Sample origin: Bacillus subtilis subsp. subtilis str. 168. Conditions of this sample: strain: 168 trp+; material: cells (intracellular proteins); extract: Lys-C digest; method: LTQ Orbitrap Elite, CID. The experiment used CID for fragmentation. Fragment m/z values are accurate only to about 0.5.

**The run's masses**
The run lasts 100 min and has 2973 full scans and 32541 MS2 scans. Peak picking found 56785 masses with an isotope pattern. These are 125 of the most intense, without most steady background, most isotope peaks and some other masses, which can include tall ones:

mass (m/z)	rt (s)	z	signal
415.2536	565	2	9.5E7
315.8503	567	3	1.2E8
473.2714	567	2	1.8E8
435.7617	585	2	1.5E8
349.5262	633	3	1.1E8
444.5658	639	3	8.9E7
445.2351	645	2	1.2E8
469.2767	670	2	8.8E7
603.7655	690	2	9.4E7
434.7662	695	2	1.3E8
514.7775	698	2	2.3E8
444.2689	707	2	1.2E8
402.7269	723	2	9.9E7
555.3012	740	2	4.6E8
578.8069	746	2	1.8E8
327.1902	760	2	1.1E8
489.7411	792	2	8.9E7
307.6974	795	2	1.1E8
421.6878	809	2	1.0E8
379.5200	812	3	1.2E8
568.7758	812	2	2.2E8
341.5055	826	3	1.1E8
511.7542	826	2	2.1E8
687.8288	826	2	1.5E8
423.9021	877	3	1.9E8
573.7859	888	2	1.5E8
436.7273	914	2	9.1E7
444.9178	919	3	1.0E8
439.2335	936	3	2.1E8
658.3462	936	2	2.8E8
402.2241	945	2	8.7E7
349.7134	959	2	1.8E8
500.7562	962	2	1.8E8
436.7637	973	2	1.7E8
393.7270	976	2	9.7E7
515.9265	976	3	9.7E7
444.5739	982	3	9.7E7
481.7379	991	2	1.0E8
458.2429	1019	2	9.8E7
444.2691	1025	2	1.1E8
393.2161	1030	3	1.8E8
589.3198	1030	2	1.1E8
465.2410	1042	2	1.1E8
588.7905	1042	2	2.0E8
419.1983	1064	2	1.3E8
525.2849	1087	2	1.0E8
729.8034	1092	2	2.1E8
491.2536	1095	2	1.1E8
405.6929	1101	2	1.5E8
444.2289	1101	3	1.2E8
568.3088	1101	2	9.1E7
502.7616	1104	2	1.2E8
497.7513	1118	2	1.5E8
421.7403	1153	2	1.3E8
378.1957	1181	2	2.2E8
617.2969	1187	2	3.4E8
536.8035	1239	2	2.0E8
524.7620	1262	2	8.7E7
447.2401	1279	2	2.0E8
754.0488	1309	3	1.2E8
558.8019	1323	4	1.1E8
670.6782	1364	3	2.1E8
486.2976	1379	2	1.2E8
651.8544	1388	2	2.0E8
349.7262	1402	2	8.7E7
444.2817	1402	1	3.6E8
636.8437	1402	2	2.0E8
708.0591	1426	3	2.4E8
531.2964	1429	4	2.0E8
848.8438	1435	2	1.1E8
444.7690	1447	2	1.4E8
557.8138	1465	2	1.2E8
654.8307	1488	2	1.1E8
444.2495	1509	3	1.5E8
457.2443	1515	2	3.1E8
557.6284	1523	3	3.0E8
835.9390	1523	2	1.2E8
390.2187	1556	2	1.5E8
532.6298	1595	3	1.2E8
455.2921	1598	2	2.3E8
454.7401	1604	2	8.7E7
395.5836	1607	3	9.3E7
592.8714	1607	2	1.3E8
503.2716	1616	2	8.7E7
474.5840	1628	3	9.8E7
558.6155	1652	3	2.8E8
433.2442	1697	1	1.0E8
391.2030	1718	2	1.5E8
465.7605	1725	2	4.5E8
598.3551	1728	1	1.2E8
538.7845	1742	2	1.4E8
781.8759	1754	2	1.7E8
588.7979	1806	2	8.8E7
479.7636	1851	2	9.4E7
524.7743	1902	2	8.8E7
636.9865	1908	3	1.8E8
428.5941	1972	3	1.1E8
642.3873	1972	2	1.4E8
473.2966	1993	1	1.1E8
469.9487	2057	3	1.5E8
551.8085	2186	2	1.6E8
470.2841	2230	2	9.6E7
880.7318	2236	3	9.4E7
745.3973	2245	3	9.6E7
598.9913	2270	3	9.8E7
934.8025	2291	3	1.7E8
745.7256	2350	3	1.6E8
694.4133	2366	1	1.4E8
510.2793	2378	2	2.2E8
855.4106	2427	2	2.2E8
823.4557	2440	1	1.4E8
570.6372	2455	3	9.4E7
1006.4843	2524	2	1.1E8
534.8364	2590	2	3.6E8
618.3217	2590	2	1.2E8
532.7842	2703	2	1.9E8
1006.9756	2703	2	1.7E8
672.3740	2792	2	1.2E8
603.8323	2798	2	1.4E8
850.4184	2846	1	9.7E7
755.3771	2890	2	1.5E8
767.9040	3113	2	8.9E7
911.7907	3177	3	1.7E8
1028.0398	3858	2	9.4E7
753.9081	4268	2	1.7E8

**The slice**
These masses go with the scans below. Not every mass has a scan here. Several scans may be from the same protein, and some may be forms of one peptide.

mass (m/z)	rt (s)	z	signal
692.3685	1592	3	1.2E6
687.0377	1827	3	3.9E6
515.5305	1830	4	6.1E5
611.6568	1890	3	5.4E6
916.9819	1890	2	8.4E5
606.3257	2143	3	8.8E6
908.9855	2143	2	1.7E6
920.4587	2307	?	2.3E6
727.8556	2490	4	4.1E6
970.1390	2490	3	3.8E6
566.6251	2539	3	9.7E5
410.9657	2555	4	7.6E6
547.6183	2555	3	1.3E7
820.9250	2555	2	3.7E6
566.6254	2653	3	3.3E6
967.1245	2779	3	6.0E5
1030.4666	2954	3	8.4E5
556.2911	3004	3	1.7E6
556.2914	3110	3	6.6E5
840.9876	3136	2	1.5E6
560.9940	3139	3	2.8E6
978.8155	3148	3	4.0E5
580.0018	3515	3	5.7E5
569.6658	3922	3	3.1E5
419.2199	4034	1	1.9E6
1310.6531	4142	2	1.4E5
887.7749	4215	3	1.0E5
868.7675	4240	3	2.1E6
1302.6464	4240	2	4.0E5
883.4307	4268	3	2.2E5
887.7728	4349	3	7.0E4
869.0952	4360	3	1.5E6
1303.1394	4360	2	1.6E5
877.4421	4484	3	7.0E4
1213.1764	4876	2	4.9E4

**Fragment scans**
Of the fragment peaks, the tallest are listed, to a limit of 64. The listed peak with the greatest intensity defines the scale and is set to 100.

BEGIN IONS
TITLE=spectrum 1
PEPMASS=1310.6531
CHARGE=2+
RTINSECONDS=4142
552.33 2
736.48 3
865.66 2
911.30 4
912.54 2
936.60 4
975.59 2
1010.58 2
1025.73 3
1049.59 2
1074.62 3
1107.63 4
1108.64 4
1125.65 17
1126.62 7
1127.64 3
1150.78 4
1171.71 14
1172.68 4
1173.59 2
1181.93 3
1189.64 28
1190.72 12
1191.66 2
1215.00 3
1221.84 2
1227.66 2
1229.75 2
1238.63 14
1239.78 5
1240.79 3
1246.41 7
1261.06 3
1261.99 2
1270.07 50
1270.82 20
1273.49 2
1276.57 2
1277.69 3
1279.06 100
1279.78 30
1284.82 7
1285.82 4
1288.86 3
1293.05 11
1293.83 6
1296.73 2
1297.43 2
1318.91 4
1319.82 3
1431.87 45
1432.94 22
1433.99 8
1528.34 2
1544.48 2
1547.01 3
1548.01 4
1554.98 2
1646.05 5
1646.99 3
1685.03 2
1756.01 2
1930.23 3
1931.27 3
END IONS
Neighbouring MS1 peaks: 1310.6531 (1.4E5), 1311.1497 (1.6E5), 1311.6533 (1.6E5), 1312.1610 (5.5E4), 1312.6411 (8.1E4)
ID: EERM(ox)ENGIVDLPATLAEALEEFK (highly likely, 90%)
Assigned peaks: 552.33 = y4, 736.48 = y6, 865.66 = y7, 936.60 = y8, 975.59 = b8, 1049.59 = y9, 1074.62 = b9, 1150.78 = y10, 1171.71 = b10-H2O, 1181.93 = y21 2+, 1189.64 = b10, 1190.72 = b10 iso1, 1221.84 = y11, 1246.41 = y22 2+, 1284.82 = b11-H2O, 1318.91 = y12, 1319.82 = y12 iso1, 1431.87 = y13, 1432.94 = y13 iso1, 1547.01 = y14, 1554.98 = b14-NH3, 1646.05 = y15, 1646.99 = y15 iso1, 1685.03 = b15, 1756.01 = b16, 1930.23 = y18, 1931.27 = y18 iso1

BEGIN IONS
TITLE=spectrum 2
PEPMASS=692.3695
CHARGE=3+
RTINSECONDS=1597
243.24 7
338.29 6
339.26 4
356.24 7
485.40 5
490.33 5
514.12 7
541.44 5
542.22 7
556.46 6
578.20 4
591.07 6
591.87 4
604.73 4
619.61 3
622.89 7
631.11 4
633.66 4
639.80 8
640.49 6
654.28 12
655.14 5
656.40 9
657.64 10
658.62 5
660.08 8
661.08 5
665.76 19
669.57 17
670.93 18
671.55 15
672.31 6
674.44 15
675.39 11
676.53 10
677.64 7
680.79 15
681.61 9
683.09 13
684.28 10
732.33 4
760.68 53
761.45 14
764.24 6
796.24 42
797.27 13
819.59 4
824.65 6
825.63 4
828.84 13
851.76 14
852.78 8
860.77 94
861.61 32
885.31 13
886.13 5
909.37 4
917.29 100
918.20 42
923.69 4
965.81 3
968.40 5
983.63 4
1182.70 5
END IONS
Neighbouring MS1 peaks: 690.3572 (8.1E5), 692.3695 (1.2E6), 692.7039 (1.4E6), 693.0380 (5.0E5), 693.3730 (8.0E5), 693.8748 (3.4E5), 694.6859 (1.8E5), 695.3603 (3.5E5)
ID: NKLEAPAPIDRNIYVM(ox)SK (highly likely, 90%)
Assigned peaks: 338.29 = b3-H2O, 356.24 = b3, 485.40 = b4, 556.46 = b5, 760.68 = y13 2+, 796.24 = y14 2+, 860.77 = y15 2+, 917.29 = y16 2+

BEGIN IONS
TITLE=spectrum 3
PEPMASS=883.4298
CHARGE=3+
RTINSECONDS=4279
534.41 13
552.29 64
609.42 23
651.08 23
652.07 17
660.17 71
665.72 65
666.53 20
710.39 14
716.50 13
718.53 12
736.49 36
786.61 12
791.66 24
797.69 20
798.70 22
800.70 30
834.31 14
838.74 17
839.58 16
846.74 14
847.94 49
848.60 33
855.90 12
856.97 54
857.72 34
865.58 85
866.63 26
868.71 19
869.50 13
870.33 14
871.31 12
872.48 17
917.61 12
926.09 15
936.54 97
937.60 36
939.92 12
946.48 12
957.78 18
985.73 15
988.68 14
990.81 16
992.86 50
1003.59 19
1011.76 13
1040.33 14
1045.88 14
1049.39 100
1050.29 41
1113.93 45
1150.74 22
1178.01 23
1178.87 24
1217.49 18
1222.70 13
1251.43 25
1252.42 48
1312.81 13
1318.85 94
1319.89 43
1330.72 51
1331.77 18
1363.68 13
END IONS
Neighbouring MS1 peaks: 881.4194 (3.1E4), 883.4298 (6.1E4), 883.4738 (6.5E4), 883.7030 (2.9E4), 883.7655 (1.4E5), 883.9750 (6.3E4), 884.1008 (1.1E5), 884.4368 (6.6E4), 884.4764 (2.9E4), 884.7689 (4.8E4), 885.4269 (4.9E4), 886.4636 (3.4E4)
Against scan 1, this peptide measures about 27.98 Da heavier. Shared peaks include that scan's y4, y6, y7, y8, y10 and y12. Moved by the same mass: that scan's b8 to 1003.59, b10 to 1217.49.
ID: (fo)-EERM(ox)ENGIVDLPATLAEALEEFK (about even, 55%); other (about even, 45%)
Assigned peaks: 552.29 = y4, 609.42 = b10 2+, 660.17 = y12 2+, 665.72 = b11 2+ or y5, 716.50 = y13 2+, 718.53 = y6-H2O, 736.49 = y6, 791.66 = b14-H2O 2+, 800.70 = b14 2+, 856.97 = b15 2+, 865.58 = y7, 866.63 = y7 iso1, 872.48 = b7-H2O, 936.54 = y8, 937.60 = y8 iso1, 992.86 = b18 2+, 1003.59 = b8, 1040.33 = b19-H2O 2+, 1049.39 = b19 2+, 1113.93 = b20 2+, 1150.74 = y10, 1178.01 = b21 2+, 1217.49 = b10, 1318.85 = y12, 1319.89 = y12 iso1, 1330.72 = b11, 1331.77 = b11 iso1

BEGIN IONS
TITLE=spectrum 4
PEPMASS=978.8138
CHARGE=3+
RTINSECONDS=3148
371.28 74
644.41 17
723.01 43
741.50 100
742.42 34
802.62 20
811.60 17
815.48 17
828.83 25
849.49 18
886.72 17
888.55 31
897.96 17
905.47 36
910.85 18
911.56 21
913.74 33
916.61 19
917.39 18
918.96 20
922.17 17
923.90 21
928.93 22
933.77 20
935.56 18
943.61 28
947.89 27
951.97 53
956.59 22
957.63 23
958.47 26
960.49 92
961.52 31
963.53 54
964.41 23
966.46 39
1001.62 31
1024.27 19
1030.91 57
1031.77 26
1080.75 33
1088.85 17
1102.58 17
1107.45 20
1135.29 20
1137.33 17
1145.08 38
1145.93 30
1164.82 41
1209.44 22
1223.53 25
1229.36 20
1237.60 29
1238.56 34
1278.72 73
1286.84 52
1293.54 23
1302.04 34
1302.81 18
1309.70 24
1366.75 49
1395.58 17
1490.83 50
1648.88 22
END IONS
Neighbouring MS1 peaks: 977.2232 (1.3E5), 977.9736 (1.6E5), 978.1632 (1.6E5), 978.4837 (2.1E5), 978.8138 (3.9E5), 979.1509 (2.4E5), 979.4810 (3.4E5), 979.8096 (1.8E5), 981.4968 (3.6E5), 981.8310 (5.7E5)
ID: (+26)-VARFIC(cam)DIYNPDGTPFEGDPRNNLK (less likely, 30%); other (more likely than not, 70%)
Assigned peaks: 371.28 = y6 2+, 644.41 = y5, 723.01 = y13 2+, 741.50 = y6, 742.42 = y6 iso1, 828.83 = y15 2+, 888.55 = b7, 913.74 = y8 or y23 3+, 1001.62 = b8, 1024.27 = y18 2+, 1137.33 = b20-H2O 2+, 1164.82 = b9, 1278.72 = b10, 1286.84 = y11, 1490.83 = b12, 1648.88 = b14

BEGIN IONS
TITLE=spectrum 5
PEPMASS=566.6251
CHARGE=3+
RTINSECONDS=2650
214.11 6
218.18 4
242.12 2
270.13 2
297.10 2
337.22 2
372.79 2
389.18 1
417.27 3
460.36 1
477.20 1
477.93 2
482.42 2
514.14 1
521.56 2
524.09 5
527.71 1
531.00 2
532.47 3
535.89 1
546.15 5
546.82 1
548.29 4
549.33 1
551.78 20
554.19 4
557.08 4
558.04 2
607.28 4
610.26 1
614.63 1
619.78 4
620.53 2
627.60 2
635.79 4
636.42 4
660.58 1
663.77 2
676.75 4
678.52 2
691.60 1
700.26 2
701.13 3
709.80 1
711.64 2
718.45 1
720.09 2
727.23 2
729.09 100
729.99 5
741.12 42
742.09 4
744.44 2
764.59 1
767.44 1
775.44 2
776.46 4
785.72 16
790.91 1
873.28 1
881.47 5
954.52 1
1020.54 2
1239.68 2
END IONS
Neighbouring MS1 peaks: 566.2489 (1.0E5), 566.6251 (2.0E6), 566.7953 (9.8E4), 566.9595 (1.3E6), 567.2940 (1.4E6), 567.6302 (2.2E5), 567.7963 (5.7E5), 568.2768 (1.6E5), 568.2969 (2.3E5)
ID: (cam)-ALGEHLFEHFIEAK (highly likely, 85%); other (less likely, 15%)
Assigned peaks: 214.11 = a2, 218.18 = y2, 242.12 = b2, 524.09 = y13 3+, 546.15 = b9 2+, 607.28 = y5, 619.78 = b10 2+, 635.79 = y10 2+, 678.52 = b6, 729.09 = y12 2+, 741.12 = b12 2+, 744.44 = y6, 785.72 = y13 2+

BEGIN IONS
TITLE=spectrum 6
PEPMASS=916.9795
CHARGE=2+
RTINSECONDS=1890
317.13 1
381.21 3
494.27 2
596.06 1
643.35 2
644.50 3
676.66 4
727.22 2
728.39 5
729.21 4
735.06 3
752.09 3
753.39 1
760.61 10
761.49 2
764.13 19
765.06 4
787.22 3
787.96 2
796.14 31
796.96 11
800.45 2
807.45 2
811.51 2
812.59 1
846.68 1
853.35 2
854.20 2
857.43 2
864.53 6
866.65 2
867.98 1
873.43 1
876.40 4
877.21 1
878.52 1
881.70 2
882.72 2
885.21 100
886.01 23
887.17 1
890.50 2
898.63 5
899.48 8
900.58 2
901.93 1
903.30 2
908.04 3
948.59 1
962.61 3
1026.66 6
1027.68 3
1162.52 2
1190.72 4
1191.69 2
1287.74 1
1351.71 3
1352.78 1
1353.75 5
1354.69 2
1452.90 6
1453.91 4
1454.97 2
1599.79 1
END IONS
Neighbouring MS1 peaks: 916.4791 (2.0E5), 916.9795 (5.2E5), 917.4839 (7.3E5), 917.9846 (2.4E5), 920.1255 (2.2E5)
ID: LEAPAPIDRNIYVM(ox)SK (almost certain, 99%)
Assigned peaks: 381.21 = y3, 643.35 = y5, 676.66 = y11 2+, 760.61 = y13 2+, 796.14 = y14 2+, 807.45 = b8, 908.04 = prec-H2O 2+, 1026.66 = y8, 1027.68 = y8 iso1, 1190.72 = b11, 1191.69 = b11 iso1, 1351.71 = y11, 1352.78 = y11 iso1, 1353.75 = b12, 1354.69 = b12 iso1, 1452.90 = b13, 1453.91 = b13 iso1

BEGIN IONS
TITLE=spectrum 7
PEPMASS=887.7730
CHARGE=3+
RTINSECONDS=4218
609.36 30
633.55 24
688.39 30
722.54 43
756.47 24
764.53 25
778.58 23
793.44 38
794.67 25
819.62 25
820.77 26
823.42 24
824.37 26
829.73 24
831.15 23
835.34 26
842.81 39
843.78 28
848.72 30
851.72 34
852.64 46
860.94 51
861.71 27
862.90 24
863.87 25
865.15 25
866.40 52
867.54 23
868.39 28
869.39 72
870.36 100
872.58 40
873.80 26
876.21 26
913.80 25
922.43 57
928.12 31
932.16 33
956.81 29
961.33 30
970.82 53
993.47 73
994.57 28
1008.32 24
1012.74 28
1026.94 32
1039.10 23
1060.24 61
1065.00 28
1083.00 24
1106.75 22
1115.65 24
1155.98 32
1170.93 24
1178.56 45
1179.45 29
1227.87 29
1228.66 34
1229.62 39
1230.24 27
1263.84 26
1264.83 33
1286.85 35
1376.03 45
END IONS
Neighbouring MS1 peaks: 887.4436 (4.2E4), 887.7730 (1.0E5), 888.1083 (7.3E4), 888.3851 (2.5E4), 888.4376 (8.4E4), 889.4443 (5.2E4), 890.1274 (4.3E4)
ID: EERMENGIVDLPATLAEALE(cam)EFK (less likely, 15%); EERMENGIVDLPATLAEALEE(cam)FK (less likely, 15%); other (more likely than not, 70%)
The site of the modification is ambiguous.
Assigned peaks (best match): 609.36 = y4, 688.39 = y12 2+, 722.54 = y5, 778.58 = b14 2+, 793.44 = y6, 835.34 = b15 2+, 870.36 = b16 2+, 922.43 = y7, 970.82 = b18 2+, 993.47 = y8, 994.57 = y8 iso1, 1026.94 = b19 2+, 1106.75 = y9, 1286.85 = b11

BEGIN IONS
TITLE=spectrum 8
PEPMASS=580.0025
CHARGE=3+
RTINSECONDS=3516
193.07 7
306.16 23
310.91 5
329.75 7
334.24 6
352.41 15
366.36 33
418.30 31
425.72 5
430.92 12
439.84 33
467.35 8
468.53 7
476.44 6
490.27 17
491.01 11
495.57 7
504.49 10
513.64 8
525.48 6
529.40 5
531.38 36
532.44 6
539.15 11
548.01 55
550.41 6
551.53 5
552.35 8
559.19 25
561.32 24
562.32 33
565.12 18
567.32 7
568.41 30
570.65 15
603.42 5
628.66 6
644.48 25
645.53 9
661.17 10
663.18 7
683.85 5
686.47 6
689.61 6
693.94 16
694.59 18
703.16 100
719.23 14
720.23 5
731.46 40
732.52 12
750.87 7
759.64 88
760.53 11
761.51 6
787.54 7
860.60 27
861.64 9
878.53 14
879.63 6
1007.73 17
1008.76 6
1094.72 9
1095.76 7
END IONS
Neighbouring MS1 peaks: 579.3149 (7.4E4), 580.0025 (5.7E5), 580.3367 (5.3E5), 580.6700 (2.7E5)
ID: (cam)-YIRLQFTDILGTIK (more likely than not, 65%); other (less likely, 35%)
Assigned peaks: 193.07 = a1, 306.16 = a2, 334.24 = b2, 366.36 = b5 2+, 418.30 = y4, 430.92 = y8 2+, 439.84 = b6 2+, 490.27 = b3 or b7 2+, 504.49 = y9 2+, 531.38 = y5, 532.44 = y5 iso1, 548.01 = b8 2+, 568.41 = y10 2+, 603.42 = b4, 644.48 = y6, 645.53 = y6 iso1, 661.17 = b10 2+, 689.61 = b11 2+, 693.94 = y12-H2O 2+, 703.16 = y12 2+, 731.46 = b5, 732.52 = b5 iso1, 759.64 = y13 2+, 787.54 = b13-H2O 2+, 860.60 = y8 or b6-H2O, 878.53 = b6, 879.63 = b6 iso1, 1007.73 = y9, 1008.76 = y9 iso1, 1094.72 = b8, 1095.76 = b8 iso1

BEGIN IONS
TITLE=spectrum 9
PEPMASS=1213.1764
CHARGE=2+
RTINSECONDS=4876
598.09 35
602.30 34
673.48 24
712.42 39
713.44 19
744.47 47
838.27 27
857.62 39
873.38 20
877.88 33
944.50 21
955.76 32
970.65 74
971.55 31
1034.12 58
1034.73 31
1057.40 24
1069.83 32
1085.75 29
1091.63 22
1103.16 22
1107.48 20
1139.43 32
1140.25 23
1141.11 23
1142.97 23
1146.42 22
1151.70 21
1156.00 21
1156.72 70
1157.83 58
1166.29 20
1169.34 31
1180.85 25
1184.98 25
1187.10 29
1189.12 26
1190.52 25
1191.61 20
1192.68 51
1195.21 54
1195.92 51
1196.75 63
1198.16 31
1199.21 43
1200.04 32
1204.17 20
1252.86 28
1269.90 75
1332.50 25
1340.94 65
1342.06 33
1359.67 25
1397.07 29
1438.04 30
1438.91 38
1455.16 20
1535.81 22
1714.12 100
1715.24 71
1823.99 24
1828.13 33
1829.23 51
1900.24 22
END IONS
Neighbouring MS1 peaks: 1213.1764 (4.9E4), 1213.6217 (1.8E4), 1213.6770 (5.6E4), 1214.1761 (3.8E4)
ID: (cam)-SVDPAANPYLALSVLLAAGLDGIK (more likely than not, 65%); other (less likely, 35%)
Assigned peaks: 602.30 = y6, 673.48 = y7, 712.42 = b7, 713.44 = b7 iso1, 744.47 = y8, 857.62 = y9, 944.50 = a9, 970.65 = y10, 971.55 = y10 iso1, 1034.12 = y21 2+, 1069.83 = y11, 1085.75 = b10, 1091.63 = y22 2+, 1156.72 = y12 or b11, 1204.17 = prec-H2O 2+, 1252.86 = y13-NH3, 1269.90 = y13, 1340.94 = y14, 1342.06 = y14 iso1, 1714.12 = y17, 1715.24 = y17 iso1, 1823.99 = b18, 1828.13 = y18

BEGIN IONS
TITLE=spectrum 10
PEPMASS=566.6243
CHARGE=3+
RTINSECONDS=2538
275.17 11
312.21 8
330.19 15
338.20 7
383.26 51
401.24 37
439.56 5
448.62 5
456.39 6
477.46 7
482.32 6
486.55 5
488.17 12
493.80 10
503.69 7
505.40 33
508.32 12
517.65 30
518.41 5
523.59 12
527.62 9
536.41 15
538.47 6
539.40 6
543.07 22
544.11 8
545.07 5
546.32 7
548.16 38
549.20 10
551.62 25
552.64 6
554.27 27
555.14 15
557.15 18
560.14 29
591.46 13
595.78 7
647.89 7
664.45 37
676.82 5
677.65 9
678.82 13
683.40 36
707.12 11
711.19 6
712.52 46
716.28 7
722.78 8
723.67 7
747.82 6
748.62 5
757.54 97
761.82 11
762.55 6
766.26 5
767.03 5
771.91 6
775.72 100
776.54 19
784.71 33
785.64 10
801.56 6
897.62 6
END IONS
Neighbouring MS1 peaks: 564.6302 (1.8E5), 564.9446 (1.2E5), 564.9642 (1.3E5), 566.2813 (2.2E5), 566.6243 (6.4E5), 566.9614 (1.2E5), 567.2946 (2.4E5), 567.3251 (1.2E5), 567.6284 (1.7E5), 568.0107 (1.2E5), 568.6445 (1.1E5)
ID: no confident match

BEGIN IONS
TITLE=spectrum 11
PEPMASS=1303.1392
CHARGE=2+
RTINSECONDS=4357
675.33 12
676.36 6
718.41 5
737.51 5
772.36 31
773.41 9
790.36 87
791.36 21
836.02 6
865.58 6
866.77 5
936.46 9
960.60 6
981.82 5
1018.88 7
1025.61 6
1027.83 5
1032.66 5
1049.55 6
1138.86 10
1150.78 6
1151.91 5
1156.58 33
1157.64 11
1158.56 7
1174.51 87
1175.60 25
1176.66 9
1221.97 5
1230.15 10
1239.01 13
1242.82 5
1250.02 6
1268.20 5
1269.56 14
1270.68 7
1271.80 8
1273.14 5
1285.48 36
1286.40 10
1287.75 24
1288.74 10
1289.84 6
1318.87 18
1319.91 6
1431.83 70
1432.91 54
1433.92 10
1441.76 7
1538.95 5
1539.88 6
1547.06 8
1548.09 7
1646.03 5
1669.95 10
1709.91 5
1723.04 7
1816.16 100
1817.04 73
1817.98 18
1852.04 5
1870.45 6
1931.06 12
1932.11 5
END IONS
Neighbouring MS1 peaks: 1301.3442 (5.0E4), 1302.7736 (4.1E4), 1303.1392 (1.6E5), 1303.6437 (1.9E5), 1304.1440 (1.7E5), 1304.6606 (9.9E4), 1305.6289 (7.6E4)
Relative to scan 1, the neutral mass is about 15.03 Da lighter. Recurring here: that scan's y7, y8, y9, y10, y12, y13, y14 and y15. Moved by the same mass, divided by the ion's charge: that scan's b8 to 960.60, b10 to 1174.51, b15 to 1669.95, y22 2+ to 1239.01.
ID: EERMEN(deam)GIVDLPATLAEALEEFK (almost certain, 98%)
Assigned peaks: 675.33 = b5, 676.36 = b5 iso1, 718.41 = y6-H2O, 772.36 = b6-H2O, 790.36 = b6, 791.36 = b6 iso1, 865.58 = y7, 936.46 = y8, 960.60 = b8, 1032.66 = y9-NH3, 1049.55 = y9, 1150.78 = y10, 1151.91 = y10 iso1, 1156.58 = b10-H2O or b21 2+, 1174.51 = b10, 1175.60 = b10 iso1, 1239.01 = y22 2+, 1269.56 = b11-H2O, 1287.75 = b11, 1288.74 = b11 iso1, 1318.87 = y12, 1319.91 = y12 iso1, 1431.83 = y13, 1432.91 = y13 iso1, 1538.95 = b14-H2O, 1539.88 = b14-NH3, 1547.06 = y14, 1548.09 = y14 iso1, 1646.03 = y15, 1669.95 = b15, 1723.04 = b16-H2O, 1816.16 = y17, 1817.04 = y17 iso1, 1852.04 = b17-H2O, 1931.06 = y18, 1932.11 = y18 iso1

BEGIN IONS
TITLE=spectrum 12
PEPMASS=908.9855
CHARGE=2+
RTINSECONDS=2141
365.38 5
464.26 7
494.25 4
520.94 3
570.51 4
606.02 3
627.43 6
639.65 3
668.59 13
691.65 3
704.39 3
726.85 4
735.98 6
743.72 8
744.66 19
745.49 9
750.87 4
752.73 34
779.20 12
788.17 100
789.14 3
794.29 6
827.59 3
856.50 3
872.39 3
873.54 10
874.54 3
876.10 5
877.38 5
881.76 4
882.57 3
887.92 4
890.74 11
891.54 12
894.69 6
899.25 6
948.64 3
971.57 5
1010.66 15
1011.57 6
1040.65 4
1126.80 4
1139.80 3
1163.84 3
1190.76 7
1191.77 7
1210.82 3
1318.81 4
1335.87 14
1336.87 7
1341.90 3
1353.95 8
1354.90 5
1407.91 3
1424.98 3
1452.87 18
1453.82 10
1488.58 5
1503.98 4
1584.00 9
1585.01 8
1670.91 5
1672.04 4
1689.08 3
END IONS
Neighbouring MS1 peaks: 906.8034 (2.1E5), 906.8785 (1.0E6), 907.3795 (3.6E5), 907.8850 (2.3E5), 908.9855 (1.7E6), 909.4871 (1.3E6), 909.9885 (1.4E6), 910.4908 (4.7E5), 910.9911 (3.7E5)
Relative to scan 6, the neutral mass is about 15.99 Da lighter. Shared peaks include that scan's b11, b12 and b13. Shifted by that mass, divided by the ion's charge: scan 6's y3 to 365.38, y5 to 627.43, y8 to 1010.66, y11 to 1335.87, y11 2+ to 668.59.
ID: LEAPAPIDRNIYVMSK (almost certain, 99%)
Assigned peaks: 365.38 = y3, 627.43 = y5, 668.59 = y11 2+, 743.72 = y13-H2O 2+, 752.73 = y13 2+, 779.20 = y14-H2O 2+, 788.17 = y14 2+, 1010.66 = y8, 1011.57 = y8 iso1, 1190.76 = b11, 1318.81 = y11-NH3, 1335.87 = y11, 1353.95 = b12, 1354.90 = b12 iso1, 1424.98 = a13, 1452.87 = b13, 1453.82 = b13 iso1, 1503.98 = y13, 1584.00 = b14, 1585.01 = b14 iso1, 1670.91 = b15, 1672.04 = b15 iso1

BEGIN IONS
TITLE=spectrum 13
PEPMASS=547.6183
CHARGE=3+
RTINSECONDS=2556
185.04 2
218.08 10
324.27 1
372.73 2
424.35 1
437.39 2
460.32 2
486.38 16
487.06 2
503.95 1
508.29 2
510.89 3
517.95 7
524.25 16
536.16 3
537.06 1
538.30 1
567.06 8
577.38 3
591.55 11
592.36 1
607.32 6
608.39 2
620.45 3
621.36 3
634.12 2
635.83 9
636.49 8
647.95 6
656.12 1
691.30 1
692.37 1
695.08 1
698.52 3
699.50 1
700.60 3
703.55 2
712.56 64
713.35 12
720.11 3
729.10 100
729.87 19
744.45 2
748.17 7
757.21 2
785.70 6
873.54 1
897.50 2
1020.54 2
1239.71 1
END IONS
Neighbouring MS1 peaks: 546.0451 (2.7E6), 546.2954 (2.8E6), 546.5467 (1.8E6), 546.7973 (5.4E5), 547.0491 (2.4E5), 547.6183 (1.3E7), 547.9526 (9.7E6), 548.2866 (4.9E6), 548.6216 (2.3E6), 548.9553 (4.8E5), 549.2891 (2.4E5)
Against scan 5, this peptide measures about 57.02 Da lighter. Recurring here: scan 5's y2, y5, y10 2+, y12 2+, y13 2+ and y13 3+. Shifted by that mass, divided by the ion's charge: scan 5's b6 to 621.36, b9 2+ to 517.95, b10 2+ to 591.55, b12 2+ to 712.56.
ID: ALGEHLFEHFIEAK (almost certain, 99%)
Assigned peaks: 218.08 = y2, 460.32 = y4, 486.38 = y12 3+, 508.29 = b5, 510.89 = y8 2+, 517.95 = b9 2+, 524.25 = y13 3+, 591.55 = b10 2+, 607.32 = y5, 608.39 = y5 iso1, 621.36 = b6, 635.83 = y10 2+, 647.95 = b11 2+, 700.60 = y11 2+, 703.55 = b12-H2O 2+, 712.56 = b12 2+, 729.10 = y12 2+, 748.17 = b13 2+, 785.70 = y13 2+, 873.54 = y7, 897.50 = b8, 1020.54 = y8

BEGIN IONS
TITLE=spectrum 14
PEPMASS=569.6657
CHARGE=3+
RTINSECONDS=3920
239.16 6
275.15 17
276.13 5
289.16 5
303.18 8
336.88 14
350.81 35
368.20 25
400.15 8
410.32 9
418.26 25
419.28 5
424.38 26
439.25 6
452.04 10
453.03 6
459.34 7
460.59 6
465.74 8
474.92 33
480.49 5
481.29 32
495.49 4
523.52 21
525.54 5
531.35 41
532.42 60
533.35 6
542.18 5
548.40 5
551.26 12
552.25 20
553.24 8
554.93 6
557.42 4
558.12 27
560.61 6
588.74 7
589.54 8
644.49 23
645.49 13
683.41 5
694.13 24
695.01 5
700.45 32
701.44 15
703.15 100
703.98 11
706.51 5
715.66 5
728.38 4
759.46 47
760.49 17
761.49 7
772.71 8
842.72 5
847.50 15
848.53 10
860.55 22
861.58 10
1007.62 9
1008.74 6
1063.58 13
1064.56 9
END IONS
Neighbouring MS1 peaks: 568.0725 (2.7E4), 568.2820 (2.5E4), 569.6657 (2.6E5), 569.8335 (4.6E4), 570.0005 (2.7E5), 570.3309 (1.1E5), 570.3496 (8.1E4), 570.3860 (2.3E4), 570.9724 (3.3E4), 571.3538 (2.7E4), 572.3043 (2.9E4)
ID: (+26)-YIRLQFTDILGTIK (more likely than not, 75%); other (less likely, 25%)
Assigned peaks: 275.15 = a2, 303.18 = b2, 350.81 = b5 2+, 418.26 = y4, 419.28 = y4 iso1, 424.38 = b6 2+, 459.34 = b3, 465.74 = b7-H2O 2+, 474.92 = b7 2+, 523.52 = b8-H2O 2+, 531.35 = y5, 532.42 = b8 2+, 644.49 = y6, 683.41 = b5-NH3, 694.13 = y12-H2O 2+, 700.45 = b5, 701.44 = b5 iso1, 703.15 = y12 2+, 759.46 = y7 or y13 2+, 847.50 = b6, 860.55 = y8, 861.58 = y8 iso1, 1007.62 = y9, 1008.74 = y9 iso1, 1063.58 = b8, 1064.56 = b8 iso1

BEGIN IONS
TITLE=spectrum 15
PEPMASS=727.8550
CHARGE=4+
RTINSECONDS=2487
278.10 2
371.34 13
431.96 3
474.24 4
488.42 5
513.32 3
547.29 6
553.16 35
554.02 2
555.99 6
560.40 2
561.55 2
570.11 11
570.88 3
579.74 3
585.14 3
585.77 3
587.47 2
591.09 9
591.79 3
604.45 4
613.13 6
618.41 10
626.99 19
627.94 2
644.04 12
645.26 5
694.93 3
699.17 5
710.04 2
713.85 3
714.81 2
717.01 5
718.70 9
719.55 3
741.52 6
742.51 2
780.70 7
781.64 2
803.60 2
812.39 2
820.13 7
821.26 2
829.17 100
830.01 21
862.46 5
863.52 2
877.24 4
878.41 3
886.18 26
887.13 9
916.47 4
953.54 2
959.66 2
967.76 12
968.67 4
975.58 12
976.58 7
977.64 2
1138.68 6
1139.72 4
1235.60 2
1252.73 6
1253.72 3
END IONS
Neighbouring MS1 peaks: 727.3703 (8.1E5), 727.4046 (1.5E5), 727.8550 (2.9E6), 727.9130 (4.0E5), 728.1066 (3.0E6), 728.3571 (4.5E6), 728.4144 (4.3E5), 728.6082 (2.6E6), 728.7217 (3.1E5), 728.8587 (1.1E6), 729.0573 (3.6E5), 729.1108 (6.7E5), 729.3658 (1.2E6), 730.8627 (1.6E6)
ID: VARFIC(cam)DIYNPDGTPFEGDPRNNLK (highly likely, 90%)
Assigned peaks: 371.34 = y6 2+, 553.16 = y15 3+, 570.11 = b9 2+, 587.47 = b5, 591.09 = y16 3+, 626.99 = b10 2+, 644.04 = y11 2+, 741.52 = y6, 742.51 = y6 iso1, 780.70 = y14 2+, 829.17 = y15 2+, 862.46 = b7, 863.52 = b7 iso1, 886.18 = y16 2+, 967.76 = y17 2+, 975.58 = b8, 976.58 = b8 iso1, 1138.68 = b9, 1139.72 = b9 iso1, 1252.73 = b10, 1253.72 = b10 iso1

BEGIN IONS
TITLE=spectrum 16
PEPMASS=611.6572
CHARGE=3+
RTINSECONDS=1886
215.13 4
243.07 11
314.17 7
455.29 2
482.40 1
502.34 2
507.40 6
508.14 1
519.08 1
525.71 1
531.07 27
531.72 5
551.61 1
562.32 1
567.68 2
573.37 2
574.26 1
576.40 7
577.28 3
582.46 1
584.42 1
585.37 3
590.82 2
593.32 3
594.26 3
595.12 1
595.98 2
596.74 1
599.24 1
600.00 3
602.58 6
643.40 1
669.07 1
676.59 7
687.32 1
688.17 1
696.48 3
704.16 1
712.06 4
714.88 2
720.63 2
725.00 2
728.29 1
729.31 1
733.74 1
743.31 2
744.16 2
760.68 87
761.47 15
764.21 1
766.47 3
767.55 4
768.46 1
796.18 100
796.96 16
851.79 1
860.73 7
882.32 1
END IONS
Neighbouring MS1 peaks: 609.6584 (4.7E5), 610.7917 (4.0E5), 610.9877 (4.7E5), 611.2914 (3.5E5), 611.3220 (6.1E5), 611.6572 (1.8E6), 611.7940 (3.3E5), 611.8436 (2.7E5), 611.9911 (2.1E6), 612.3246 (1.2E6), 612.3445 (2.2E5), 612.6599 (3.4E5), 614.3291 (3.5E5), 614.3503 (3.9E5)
The same neutral mass as scan 6, at another charge and at about the same time. Recurring here: scan 6's y11 2+, y13 2+ and y14 2+.
ID: LEAPAPIDRNIYVM(ox)SK (highly likely, 90%)
Assigned peaks: 215.13 = a2, 243.07 = b2, 314.17 = b3, 531.07 = y14 3+ or b10-NH3 2+, 595.98 = b11 2+, 676.59 = y11 2+, 712.06 = y12 2+, 760.68 = y13 2+, 796.18 = y14 2+, 860.73 = y15 2+

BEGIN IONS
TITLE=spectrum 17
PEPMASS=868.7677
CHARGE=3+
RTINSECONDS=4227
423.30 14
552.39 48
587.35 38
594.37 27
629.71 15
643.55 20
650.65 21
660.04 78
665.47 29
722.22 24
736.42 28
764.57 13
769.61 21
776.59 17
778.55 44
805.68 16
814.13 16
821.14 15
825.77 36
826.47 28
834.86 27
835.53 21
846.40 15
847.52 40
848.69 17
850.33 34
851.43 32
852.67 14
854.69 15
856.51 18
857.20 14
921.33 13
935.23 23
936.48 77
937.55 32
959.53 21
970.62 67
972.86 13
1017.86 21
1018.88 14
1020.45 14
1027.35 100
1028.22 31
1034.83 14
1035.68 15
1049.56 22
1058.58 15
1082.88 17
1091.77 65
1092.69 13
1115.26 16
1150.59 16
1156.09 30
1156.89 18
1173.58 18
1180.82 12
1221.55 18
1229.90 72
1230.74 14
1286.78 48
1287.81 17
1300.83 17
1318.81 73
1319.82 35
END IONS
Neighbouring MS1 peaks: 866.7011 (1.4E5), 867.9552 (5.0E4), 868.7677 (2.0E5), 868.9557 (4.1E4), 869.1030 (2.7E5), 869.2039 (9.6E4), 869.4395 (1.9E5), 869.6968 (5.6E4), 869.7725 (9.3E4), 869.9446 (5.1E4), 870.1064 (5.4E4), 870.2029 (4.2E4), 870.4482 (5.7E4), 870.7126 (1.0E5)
Against scan 11, this peptide measures about 0.98 Da lighter. Recurring here: scan 11's y8, y9, y10 and y12.
ID: EERMENGIVDLPATLAEALEEFK (almost certain, 99%)
Assigned peaks: 423.30 = y3, 552.39 = y4, 587.35 = b10 2+, 660.04 = y12 2+, 665.47 = y5, 736.42 = y6, 769.61 = b14-H2O 2+, 778.55 = b14 2+, 846.40 = b7, 935.23 = b17 2+, 936.48 = y8, 937.55 = y8 iso1, 959.53 = b8, 970.62 = b18 2+, 1027.35 = b19 2+, 1049.56 = y9, 1058.58 = b9, 1091.77 = b20 2+, 1150.59 = y10, 1156.09 = b21 2+, 1173.58 = b10 or y21 2+, 1229.90 = b22 2+, 1286.78 = b11, 1287.81 = b11 iso1, 1300.83 = y12-H2O, 1318.81 = y12, 1319.82 = y12 iso1

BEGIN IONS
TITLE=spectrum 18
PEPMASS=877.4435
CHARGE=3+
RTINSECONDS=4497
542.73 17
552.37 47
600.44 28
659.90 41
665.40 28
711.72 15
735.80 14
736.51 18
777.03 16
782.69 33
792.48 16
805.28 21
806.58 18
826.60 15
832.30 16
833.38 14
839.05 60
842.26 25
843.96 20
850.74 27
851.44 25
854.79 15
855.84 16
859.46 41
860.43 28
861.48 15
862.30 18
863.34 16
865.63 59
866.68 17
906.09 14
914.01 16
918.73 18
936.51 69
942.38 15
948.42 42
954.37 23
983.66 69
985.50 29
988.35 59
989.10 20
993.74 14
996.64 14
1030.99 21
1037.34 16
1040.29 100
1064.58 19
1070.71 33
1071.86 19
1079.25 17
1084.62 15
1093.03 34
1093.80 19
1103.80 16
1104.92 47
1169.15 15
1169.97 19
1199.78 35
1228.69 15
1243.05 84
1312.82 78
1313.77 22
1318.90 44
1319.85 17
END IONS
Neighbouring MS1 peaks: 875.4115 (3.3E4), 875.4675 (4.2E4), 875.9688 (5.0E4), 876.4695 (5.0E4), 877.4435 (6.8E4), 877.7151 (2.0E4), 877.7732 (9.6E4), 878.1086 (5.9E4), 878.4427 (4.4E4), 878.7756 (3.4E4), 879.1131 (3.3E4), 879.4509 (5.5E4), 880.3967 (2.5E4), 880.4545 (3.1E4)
Relative to scan 17, the neutral mass is about 26.03 Da heavier. Shared peaks include scan 17's y4, y5, y6, y8, y12 and y12 2+. Moved by the same mass, divided by the ion's charge: that scan's b8 to 985.50, b9 to 1084.62, b10 2+ to 600.44, b11 to 1312.82, b17 2+ to 948.42.
ID: (+26)-EERMENGIVDLPATLAEALEEFK (more likely than not, 70%); other (less likely, 30%)
Assigned peaks: 552.37 = y4, 600.44 = b10 2+, 659.90 = y12 2+, 665.40 = y5, 736.51 = y6, 865.63 = y7, 866.68 = y7 iso1, 936.51 = y8, 948.42 = b17 2+, 983.66 = b18 2+, 985.50 = b8, 1040.29 = b19 2+, 1084.62 = b9, 1104.92 = b20 2+, 1169.15 = b21 2+, 1199.78 = b10, 1243.05 = b22 2+, 1312.82 = b11, 1313.77 = b11 iso1, 1318.90 = y12, 1319.85 = y12 iso1

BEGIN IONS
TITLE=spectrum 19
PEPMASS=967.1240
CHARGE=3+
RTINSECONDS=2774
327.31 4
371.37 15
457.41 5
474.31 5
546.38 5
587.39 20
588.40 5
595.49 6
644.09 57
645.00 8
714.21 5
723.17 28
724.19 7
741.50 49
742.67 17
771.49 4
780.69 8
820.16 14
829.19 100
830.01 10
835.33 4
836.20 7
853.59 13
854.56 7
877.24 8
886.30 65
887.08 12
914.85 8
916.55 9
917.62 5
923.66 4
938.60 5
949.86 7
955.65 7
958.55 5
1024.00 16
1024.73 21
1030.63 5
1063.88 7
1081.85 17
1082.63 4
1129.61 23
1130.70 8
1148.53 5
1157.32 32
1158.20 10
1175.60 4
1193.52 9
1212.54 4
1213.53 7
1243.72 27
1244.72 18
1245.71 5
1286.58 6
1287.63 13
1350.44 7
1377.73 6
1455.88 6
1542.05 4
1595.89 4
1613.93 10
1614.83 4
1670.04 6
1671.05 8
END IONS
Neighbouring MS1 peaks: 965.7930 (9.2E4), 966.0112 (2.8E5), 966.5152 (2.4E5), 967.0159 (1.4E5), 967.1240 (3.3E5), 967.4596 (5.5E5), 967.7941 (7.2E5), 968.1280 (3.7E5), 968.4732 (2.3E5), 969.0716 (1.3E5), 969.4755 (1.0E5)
Against scan 15, the neutral mass is about 9.04 Da lighter. Shared peaks include scan 15's b5, y6, y6 2+, y11 2+, y14 2+, y15 2+ and y16 2+. Shifted by that mass: scan 15's b7 to 853.59, b9 to 1129.61, b10 to 1243.72.
ID: VARFIC(triox)DIYNPDGTPFEGDPRNNLK (highly likely, 90%)
Assigned peaks: 327.31 = b3, 371.37 = y6 2+, 474.31 = b4, 587.39 = b5, 588.40 = b5 iso1, 595.49 = y10 2+, 644.09 = y11 2+, 723.17 = y13 2+, 741.50 = y6, 742.67 = y6 iso1, 771.49 = y14-H2O 2+, 780.69 = y14 2+, 820.16 = y15-H2O 2+, 829.19 = y15 2+, 853.59 = b7, 854.56 = b7 iso1, 886.30 = y16 2+, 938.60 = a8, 958.55 = y17-H2O 2+, 1024.00 = y18 2+, 1081.85 = y19 2+, 1129.61 = b9, 1130.70 = b9 iso1, 1157.32 = y20 2+, 1213.53 = y21 2+, 1243.72 = b10, 1244.72 = b10 iso1, 1286.58 = y11, 1455.88 = b12, 1613.93 = b14, 1614.83 = b14 iso1

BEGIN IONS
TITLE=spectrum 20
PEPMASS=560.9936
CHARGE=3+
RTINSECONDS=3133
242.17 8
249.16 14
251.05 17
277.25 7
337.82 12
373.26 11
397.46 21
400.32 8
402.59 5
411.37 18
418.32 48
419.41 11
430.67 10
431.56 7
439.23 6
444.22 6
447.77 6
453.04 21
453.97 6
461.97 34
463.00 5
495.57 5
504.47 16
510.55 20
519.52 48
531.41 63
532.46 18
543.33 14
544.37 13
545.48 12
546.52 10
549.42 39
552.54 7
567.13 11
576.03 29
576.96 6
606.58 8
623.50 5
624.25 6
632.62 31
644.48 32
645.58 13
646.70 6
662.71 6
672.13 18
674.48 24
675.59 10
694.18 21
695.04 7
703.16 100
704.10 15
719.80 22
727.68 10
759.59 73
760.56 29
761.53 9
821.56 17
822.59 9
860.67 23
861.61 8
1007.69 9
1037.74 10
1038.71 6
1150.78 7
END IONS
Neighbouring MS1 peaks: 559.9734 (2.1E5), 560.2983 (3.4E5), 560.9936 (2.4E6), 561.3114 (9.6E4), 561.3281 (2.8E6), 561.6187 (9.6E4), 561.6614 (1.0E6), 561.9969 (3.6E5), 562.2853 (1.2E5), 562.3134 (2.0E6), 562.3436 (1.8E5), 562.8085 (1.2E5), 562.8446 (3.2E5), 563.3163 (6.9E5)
ID: YIRLQFTDILGTIK (almost certain, 99%)
Assigned peaks: 242.17 = y2-H2O, 249.16 = a2, 277.25 = b2, 337.82 = b5 2+, 400.32 = y4-H2O, 411.37 = b6 2+, 418.32 = y4, 419.41 = y4 iso1, 453.04 = b7-H2O 2+, 461.97 = b7 2+, 504.47 = y9 2+, 510.55 = b8-H2O 2+, 519.52 = b8 2+, 531.41 = y5, 532.46 = y5 iso1, 567.13 = b9-H2O 2+, 576.03 = b9 2+, 623.50 = b10-H2O 2+, 632.62 = b10 2+, 644.48 = y6, 645.58 = y6 iso1, 674.48 = b5, 675.59 = b5 iso1, 694.18 = y12-H2O 2+, 703.16 = y12 2+, 759.59 = y13 2+ or y7, 821.56 = b6, 822.59 = b6 iso1, 860.67 = y8, 861.61 = y8 iso1, 1007.69 = y9, 1037.74 = b8, 1038.71 = b8 iso1, 1150.78 = b9

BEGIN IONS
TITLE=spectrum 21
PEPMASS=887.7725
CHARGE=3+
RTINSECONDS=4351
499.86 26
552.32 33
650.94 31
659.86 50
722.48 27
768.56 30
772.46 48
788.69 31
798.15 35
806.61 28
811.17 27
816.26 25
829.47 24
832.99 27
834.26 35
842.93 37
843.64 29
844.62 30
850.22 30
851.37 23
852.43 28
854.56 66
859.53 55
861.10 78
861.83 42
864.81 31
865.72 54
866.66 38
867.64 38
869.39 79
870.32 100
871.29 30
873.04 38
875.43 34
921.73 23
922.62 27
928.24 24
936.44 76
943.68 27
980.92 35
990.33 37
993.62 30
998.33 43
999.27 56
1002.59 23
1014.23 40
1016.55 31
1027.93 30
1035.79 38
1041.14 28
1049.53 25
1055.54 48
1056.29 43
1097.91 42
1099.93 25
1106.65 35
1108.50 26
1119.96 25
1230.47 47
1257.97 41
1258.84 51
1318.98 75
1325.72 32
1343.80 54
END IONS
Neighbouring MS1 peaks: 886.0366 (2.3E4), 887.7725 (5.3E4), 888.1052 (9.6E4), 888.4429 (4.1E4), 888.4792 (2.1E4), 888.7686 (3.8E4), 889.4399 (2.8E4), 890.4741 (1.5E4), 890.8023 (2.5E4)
ID: (cam)-EERMENGIVDLPATLAEALEEFK (less likely, 35%); EERME(cam)NGIVDLPATLAEALEEFK (less likely, 10%); EE(cam)RMENGIVDLPATLAEALEEFK (less likely, 10%); E(cam)ERMENGIVDLPATLAEALEEFK (less likely, 10%); other (less likely, 35%)
The site of the modification is ambiguous.
Assigned peaks (best match): 552.32 = y4, 659.86 = y12 2+, 829.47 = b6-NH3, 865.72 = y7, 866.66 = y7 iso1, 936.44 = y8, 999.27 = b18 2+, 1016.55 = b8, 1049.53 = y9, 1055.54 = b19 2+, 1318.98 = y12, 1343.80 = b11

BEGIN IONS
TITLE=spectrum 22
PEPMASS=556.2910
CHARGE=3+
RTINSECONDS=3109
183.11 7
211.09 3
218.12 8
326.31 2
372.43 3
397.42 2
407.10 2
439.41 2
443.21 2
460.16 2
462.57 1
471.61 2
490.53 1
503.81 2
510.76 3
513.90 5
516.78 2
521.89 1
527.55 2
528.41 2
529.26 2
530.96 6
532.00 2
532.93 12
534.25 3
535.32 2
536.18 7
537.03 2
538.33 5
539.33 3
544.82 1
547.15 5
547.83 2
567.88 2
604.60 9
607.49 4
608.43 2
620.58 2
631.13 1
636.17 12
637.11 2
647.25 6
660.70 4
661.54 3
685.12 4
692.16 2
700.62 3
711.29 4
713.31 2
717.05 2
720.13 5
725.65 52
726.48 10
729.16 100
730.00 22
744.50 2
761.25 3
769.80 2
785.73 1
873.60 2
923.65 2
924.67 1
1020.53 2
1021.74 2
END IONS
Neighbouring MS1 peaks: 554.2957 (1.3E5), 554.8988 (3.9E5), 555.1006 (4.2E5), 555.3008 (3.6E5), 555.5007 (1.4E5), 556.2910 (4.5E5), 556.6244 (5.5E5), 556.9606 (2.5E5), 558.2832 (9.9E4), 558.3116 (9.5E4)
Relative to scan 13, this peptide measures about 26.02 Da heavier. Shared peaks include scan 13's y2, y5, y7, y8, y8 2+, y10 2+, y11 2+ and y12 2+. Shifted by that mass, divided by the ion's charge: that scan's b5 to 534.25, b6 to 647.25, b9 2+ to 530.96, b10 2+ to 604.60, b12 2+ to 725.65.
ID: (+26)-ALGEHLFEHFIEAK (highly likely, 85%); other (less likely, 15%)
Assigned peaks: 183.11 = a2, 211.09 = b2, 218.12 = y2, 510.76 = y8 2+, 530.96 = b9 2+, 534.25 = b5, 604.60 = b10 2+, 607.49 = y5, 608.43 = y5 iso1, 636.17 = y10 2+, 647.25 = b6, 700.62 = y11 2+, 725.65 = b12 2+, 729.16 = y12 2+, 744.50 = y6, 873.60 = y7, 1020.53 = y8

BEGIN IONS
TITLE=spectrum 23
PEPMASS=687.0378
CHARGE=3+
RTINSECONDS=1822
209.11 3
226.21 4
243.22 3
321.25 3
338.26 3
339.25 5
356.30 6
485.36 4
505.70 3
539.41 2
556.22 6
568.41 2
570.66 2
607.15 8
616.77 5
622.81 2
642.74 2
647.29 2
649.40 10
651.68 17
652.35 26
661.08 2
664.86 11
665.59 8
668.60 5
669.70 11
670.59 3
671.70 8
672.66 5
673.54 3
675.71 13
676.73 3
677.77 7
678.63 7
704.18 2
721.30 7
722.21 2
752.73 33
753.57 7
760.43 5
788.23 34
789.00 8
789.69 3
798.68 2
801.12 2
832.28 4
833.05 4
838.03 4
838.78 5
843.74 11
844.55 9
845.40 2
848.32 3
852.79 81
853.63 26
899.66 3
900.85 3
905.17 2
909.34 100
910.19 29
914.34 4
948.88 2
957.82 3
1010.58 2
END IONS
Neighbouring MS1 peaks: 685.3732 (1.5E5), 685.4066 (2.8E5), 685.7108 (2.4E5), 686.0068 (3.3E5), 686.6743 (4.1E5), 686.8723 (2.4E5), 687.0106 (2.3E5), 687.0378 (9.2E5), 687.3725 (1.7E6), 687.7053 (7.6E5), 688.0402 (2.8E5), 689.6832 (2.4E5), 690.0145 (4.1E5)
Compared with scan 2, the neutral mass is about 16.00 Da lighter. Recurring here: scan 2's b3, b4 and b5. Shifted by that mass, divided by the ion's charge: that scan's y13 2+ to 752.73, y14 2+ to 788.23, y15 2+ to 852.79, y16 2+ to 909.34.
ID: NKLEAPAPIDRNIYVMSK (almost certain, 99%)
Assigned peaks: 338.26 = b3-H2O, 356.30 = b3, 485.36 = b4, 556.22 = b5, 649.40 = y17 3+, 668.60 = y11 2+, 752.73 = y13 2+, 788.23 = y14 2+, 798.68 = b14 2+, 843.74 = y15-H2O 2+ or y15-NH3 2+, 852.79 = y15 2+, 909.34 = y16 2+, 1010.58 = y8

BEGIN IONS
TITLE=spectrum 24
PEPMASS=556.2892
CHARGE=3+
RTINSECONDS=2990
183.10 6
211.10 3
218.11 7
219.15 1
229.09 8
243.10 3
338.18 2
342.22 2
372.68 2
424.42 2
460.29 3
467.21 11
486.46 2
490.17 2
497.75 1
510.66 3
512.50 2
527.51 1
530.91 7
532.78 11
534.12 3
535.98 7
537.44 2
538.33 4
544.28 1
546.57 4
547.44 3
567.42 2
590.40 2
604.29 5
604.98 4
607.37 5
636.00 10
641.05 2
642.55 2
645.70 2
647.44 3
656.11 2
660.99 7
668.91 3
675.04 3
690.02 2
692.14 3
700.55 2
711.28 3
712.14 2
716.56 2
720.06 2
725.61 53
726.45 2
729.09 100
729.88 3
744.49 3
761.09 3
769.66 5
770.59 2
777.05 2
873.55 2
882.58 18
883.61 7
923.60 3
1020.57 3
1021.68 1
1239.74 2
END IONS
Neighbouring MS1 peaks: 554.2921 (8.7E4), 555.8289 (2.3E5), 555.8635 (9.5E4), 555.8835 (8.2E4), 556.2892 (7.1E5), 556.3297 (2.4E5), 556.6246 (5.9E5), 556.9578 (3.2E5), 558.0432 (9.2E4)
Same precursor as scan 22, but 2 min earlier. Shared peaks include scan 22's b12 2+, y2, y5, y6, y7, y8, y10 2+ and y12 2+.
ID: (+26)-ALGEHLFEHFIEAK (highly likely, 85%); other (less likely, 15%)
Assigned peaks: 183.10 = a2, 211.10 = b2, 218.11 = y2, 460.29 = y4, 467.21 = y11 3+, 530.91 = b9 2+, 590.40 = y5-NH3, 604.29 = b10 2+, 607.37 = y5, 636.00 = y10 2+, 647.44 = b6, 660.99 = b11 2+, 725.61 = b12 2+, 729.09 = y12 2+, 744.49 = y6, 761.09 = b13 2+, 873.55 = y7, 923.60 = b8, 1020.57 = y8, 1021.68 = y8 iso1

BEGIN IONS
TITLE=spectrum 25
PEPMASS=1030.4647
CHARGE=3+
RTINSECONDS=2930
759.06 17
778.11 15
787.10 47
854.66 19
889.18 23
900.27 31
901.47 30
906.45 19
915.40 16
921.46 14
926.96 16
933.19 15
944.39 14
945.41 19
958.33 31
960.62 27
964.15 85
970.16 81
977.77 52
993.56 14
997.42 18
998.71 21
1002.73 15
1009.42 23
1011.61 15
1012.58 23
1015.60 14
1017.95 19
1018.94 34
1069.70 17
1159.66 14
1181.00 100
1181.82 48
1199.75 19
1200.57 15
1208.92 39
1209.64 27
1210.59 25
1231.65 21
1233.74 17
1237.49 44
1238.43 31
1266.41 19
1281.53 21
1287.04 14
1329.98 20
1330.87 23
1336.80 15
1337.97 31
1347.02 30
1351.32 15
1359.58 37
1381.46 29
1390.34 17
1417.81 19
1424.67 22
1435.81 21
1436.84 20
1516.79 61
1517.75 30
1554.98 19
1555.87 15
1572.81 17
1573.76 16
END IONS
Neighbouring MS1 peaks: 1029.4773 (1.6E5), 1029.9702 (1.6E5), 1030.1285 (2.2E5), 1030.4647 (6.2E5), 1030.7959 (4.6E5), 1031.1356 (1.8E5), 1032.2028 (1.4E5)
ID: EIEWDMFRTQVHPWEREQYMSQY isolated at M+1 (highly likely, 90%); EIEWDMFRTQ(deam)VHPWEREQYMSQY (less likely, 5%)
The 1 Da shift has two readings: isotope or deamidation.
Assigned peaks (best match): 759.06 = y11 2+, 787.10 = b12 2+, 970.16 = b22 3+, 1069.70 = y16 2+, 1199.75 = b18 2+ or y18-H2O 2+, 1208.92 = y18 2+, 1266.41 = y19 2+, 1359.58 = y20 2+, 1390.34 = b21 2+, 1435.81 = b11, 1436.84 = b11 iso1, 1516.79 = y11, 1517.75 = y11 iso1, 1572.81 = b12, 1573.76 = b12 iso1

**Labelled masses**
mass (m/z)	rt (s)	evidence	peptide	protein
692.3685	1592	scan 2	NKLEAPAPIDRNIYVM(ox)SK	glnA
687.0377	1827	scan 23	NKLEAPAPIDRNIYVMSK	glnA
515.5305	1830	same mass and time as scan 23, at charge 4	NKLEAPAPIDRNIYVMSK	glnA
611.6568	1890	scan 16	LEAPAPIDRNIYVM(ox)SK	glnA
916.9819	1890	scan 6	LEAPAPIDRNIYVM(ox)SK	glnA
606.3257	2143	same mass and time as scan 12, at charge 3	LEAPAPIDRNIYVMSK	glnA
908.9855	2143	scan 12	LEAPAPIDRNIYVMSK	glnA
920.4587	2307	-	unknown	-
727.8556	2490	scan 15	VARFIC(cam)DIYNPDGTPFEGDPRNNLK	glnA
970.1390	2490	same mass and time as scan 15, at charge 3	VARFIC(cam)DIYNPDGTPFEGDPRNNLK	glnA
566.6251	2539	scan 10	unknown	-
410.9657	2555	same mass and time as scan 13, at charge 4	ALGEHLFEHFIEAK	glnA
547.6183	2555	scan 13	ALGEHLFEHFIEAK	glnA
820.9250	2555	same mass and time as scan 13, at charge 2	ALGEHLFEHFIEAK	glnA
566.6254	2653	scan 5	(cam)-ALGEHLFEHFIEAK	glnA
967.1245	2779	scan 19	VARFIC(triox)DIYNPDGTPFEGDPRNNLK	glnA
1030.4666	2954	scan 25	EIEWDMFRTQVHPWEREQYMSQY isolated at M+1	glnA
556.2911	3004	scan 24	(+26)-ALGEHLFEHFIEAK	glnA
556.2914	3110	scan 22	(+26)-ALGEHLFEHFIEAK	glnA
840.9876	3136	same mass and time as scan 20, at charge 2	YIRLQFTDILGTIK	glnA
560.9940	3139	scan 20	YIRLQFTDILGTIK	glnA
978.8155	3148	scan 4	(+26)-VARFIC(cam)DIYNPDGTPFEGDPRNNLK (only a guess)	glnA, if the peptide is right
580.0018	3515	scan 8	(cam)-YIRLQFTDILGTIK (uncertain)	glnA, if the peptide is right
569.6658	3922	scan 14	(+26)-YIRLQFTDILGTIK (uncertain)	glnA, if the peptide is right
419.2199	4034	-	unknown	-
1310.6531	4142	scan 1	EERM(ox)ENGIVDLPATLAEALEEFK	glnA
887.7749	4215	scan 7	EERMENGIVDLPATLAEALE(cam)EFK (only a guess)	glnA, if the peptide is right
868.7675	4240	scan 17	EERMENGIVDLPATLAEALEEFK	glnA
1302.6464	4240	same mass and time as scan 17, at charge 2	EERMENGIVDLPATLAEALEEFK	glnA
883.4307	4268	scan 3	(fo)-EERM(ox)ENGIVDLPATLAEALEEFK (uncertain)	glnA, if the peptide is right
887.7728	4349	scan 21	(cam)-EERMENGIVDLPATLAEALEEFK (only a guess)	glnA, if the peptide is right
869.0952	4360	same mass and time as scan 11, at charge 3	EERMEN(deam)GIVDLPATLAEALEEFK	glnA
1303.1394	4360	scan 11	EERMEN(deam)GIVDLPATLAEALEEFK	glnA
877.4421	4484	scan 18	(+26)-EERMENGIVDLPATLAEALEEFK (uncertain)	glnA, if the peptide is right
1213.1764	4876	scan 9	(cam)-SVDPAANPYLALSVLLAAGLDGIK (uncertain)	glnA, if the peptide is right

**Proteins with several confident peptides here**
- Scans 1, 2, 5, 6, 11, 12, 13, 15, 16, 17, 19, 20, 22, 23, 24 and 25: 7 peptides of Glutamine synthetase (glnA, P12425). These scans cover residues 20-33, 89-113, 360-400 and 408-444 of its 444 residues. Scans 3, 4, 7, 8, 9, 14, 18 and 21 may belong here too.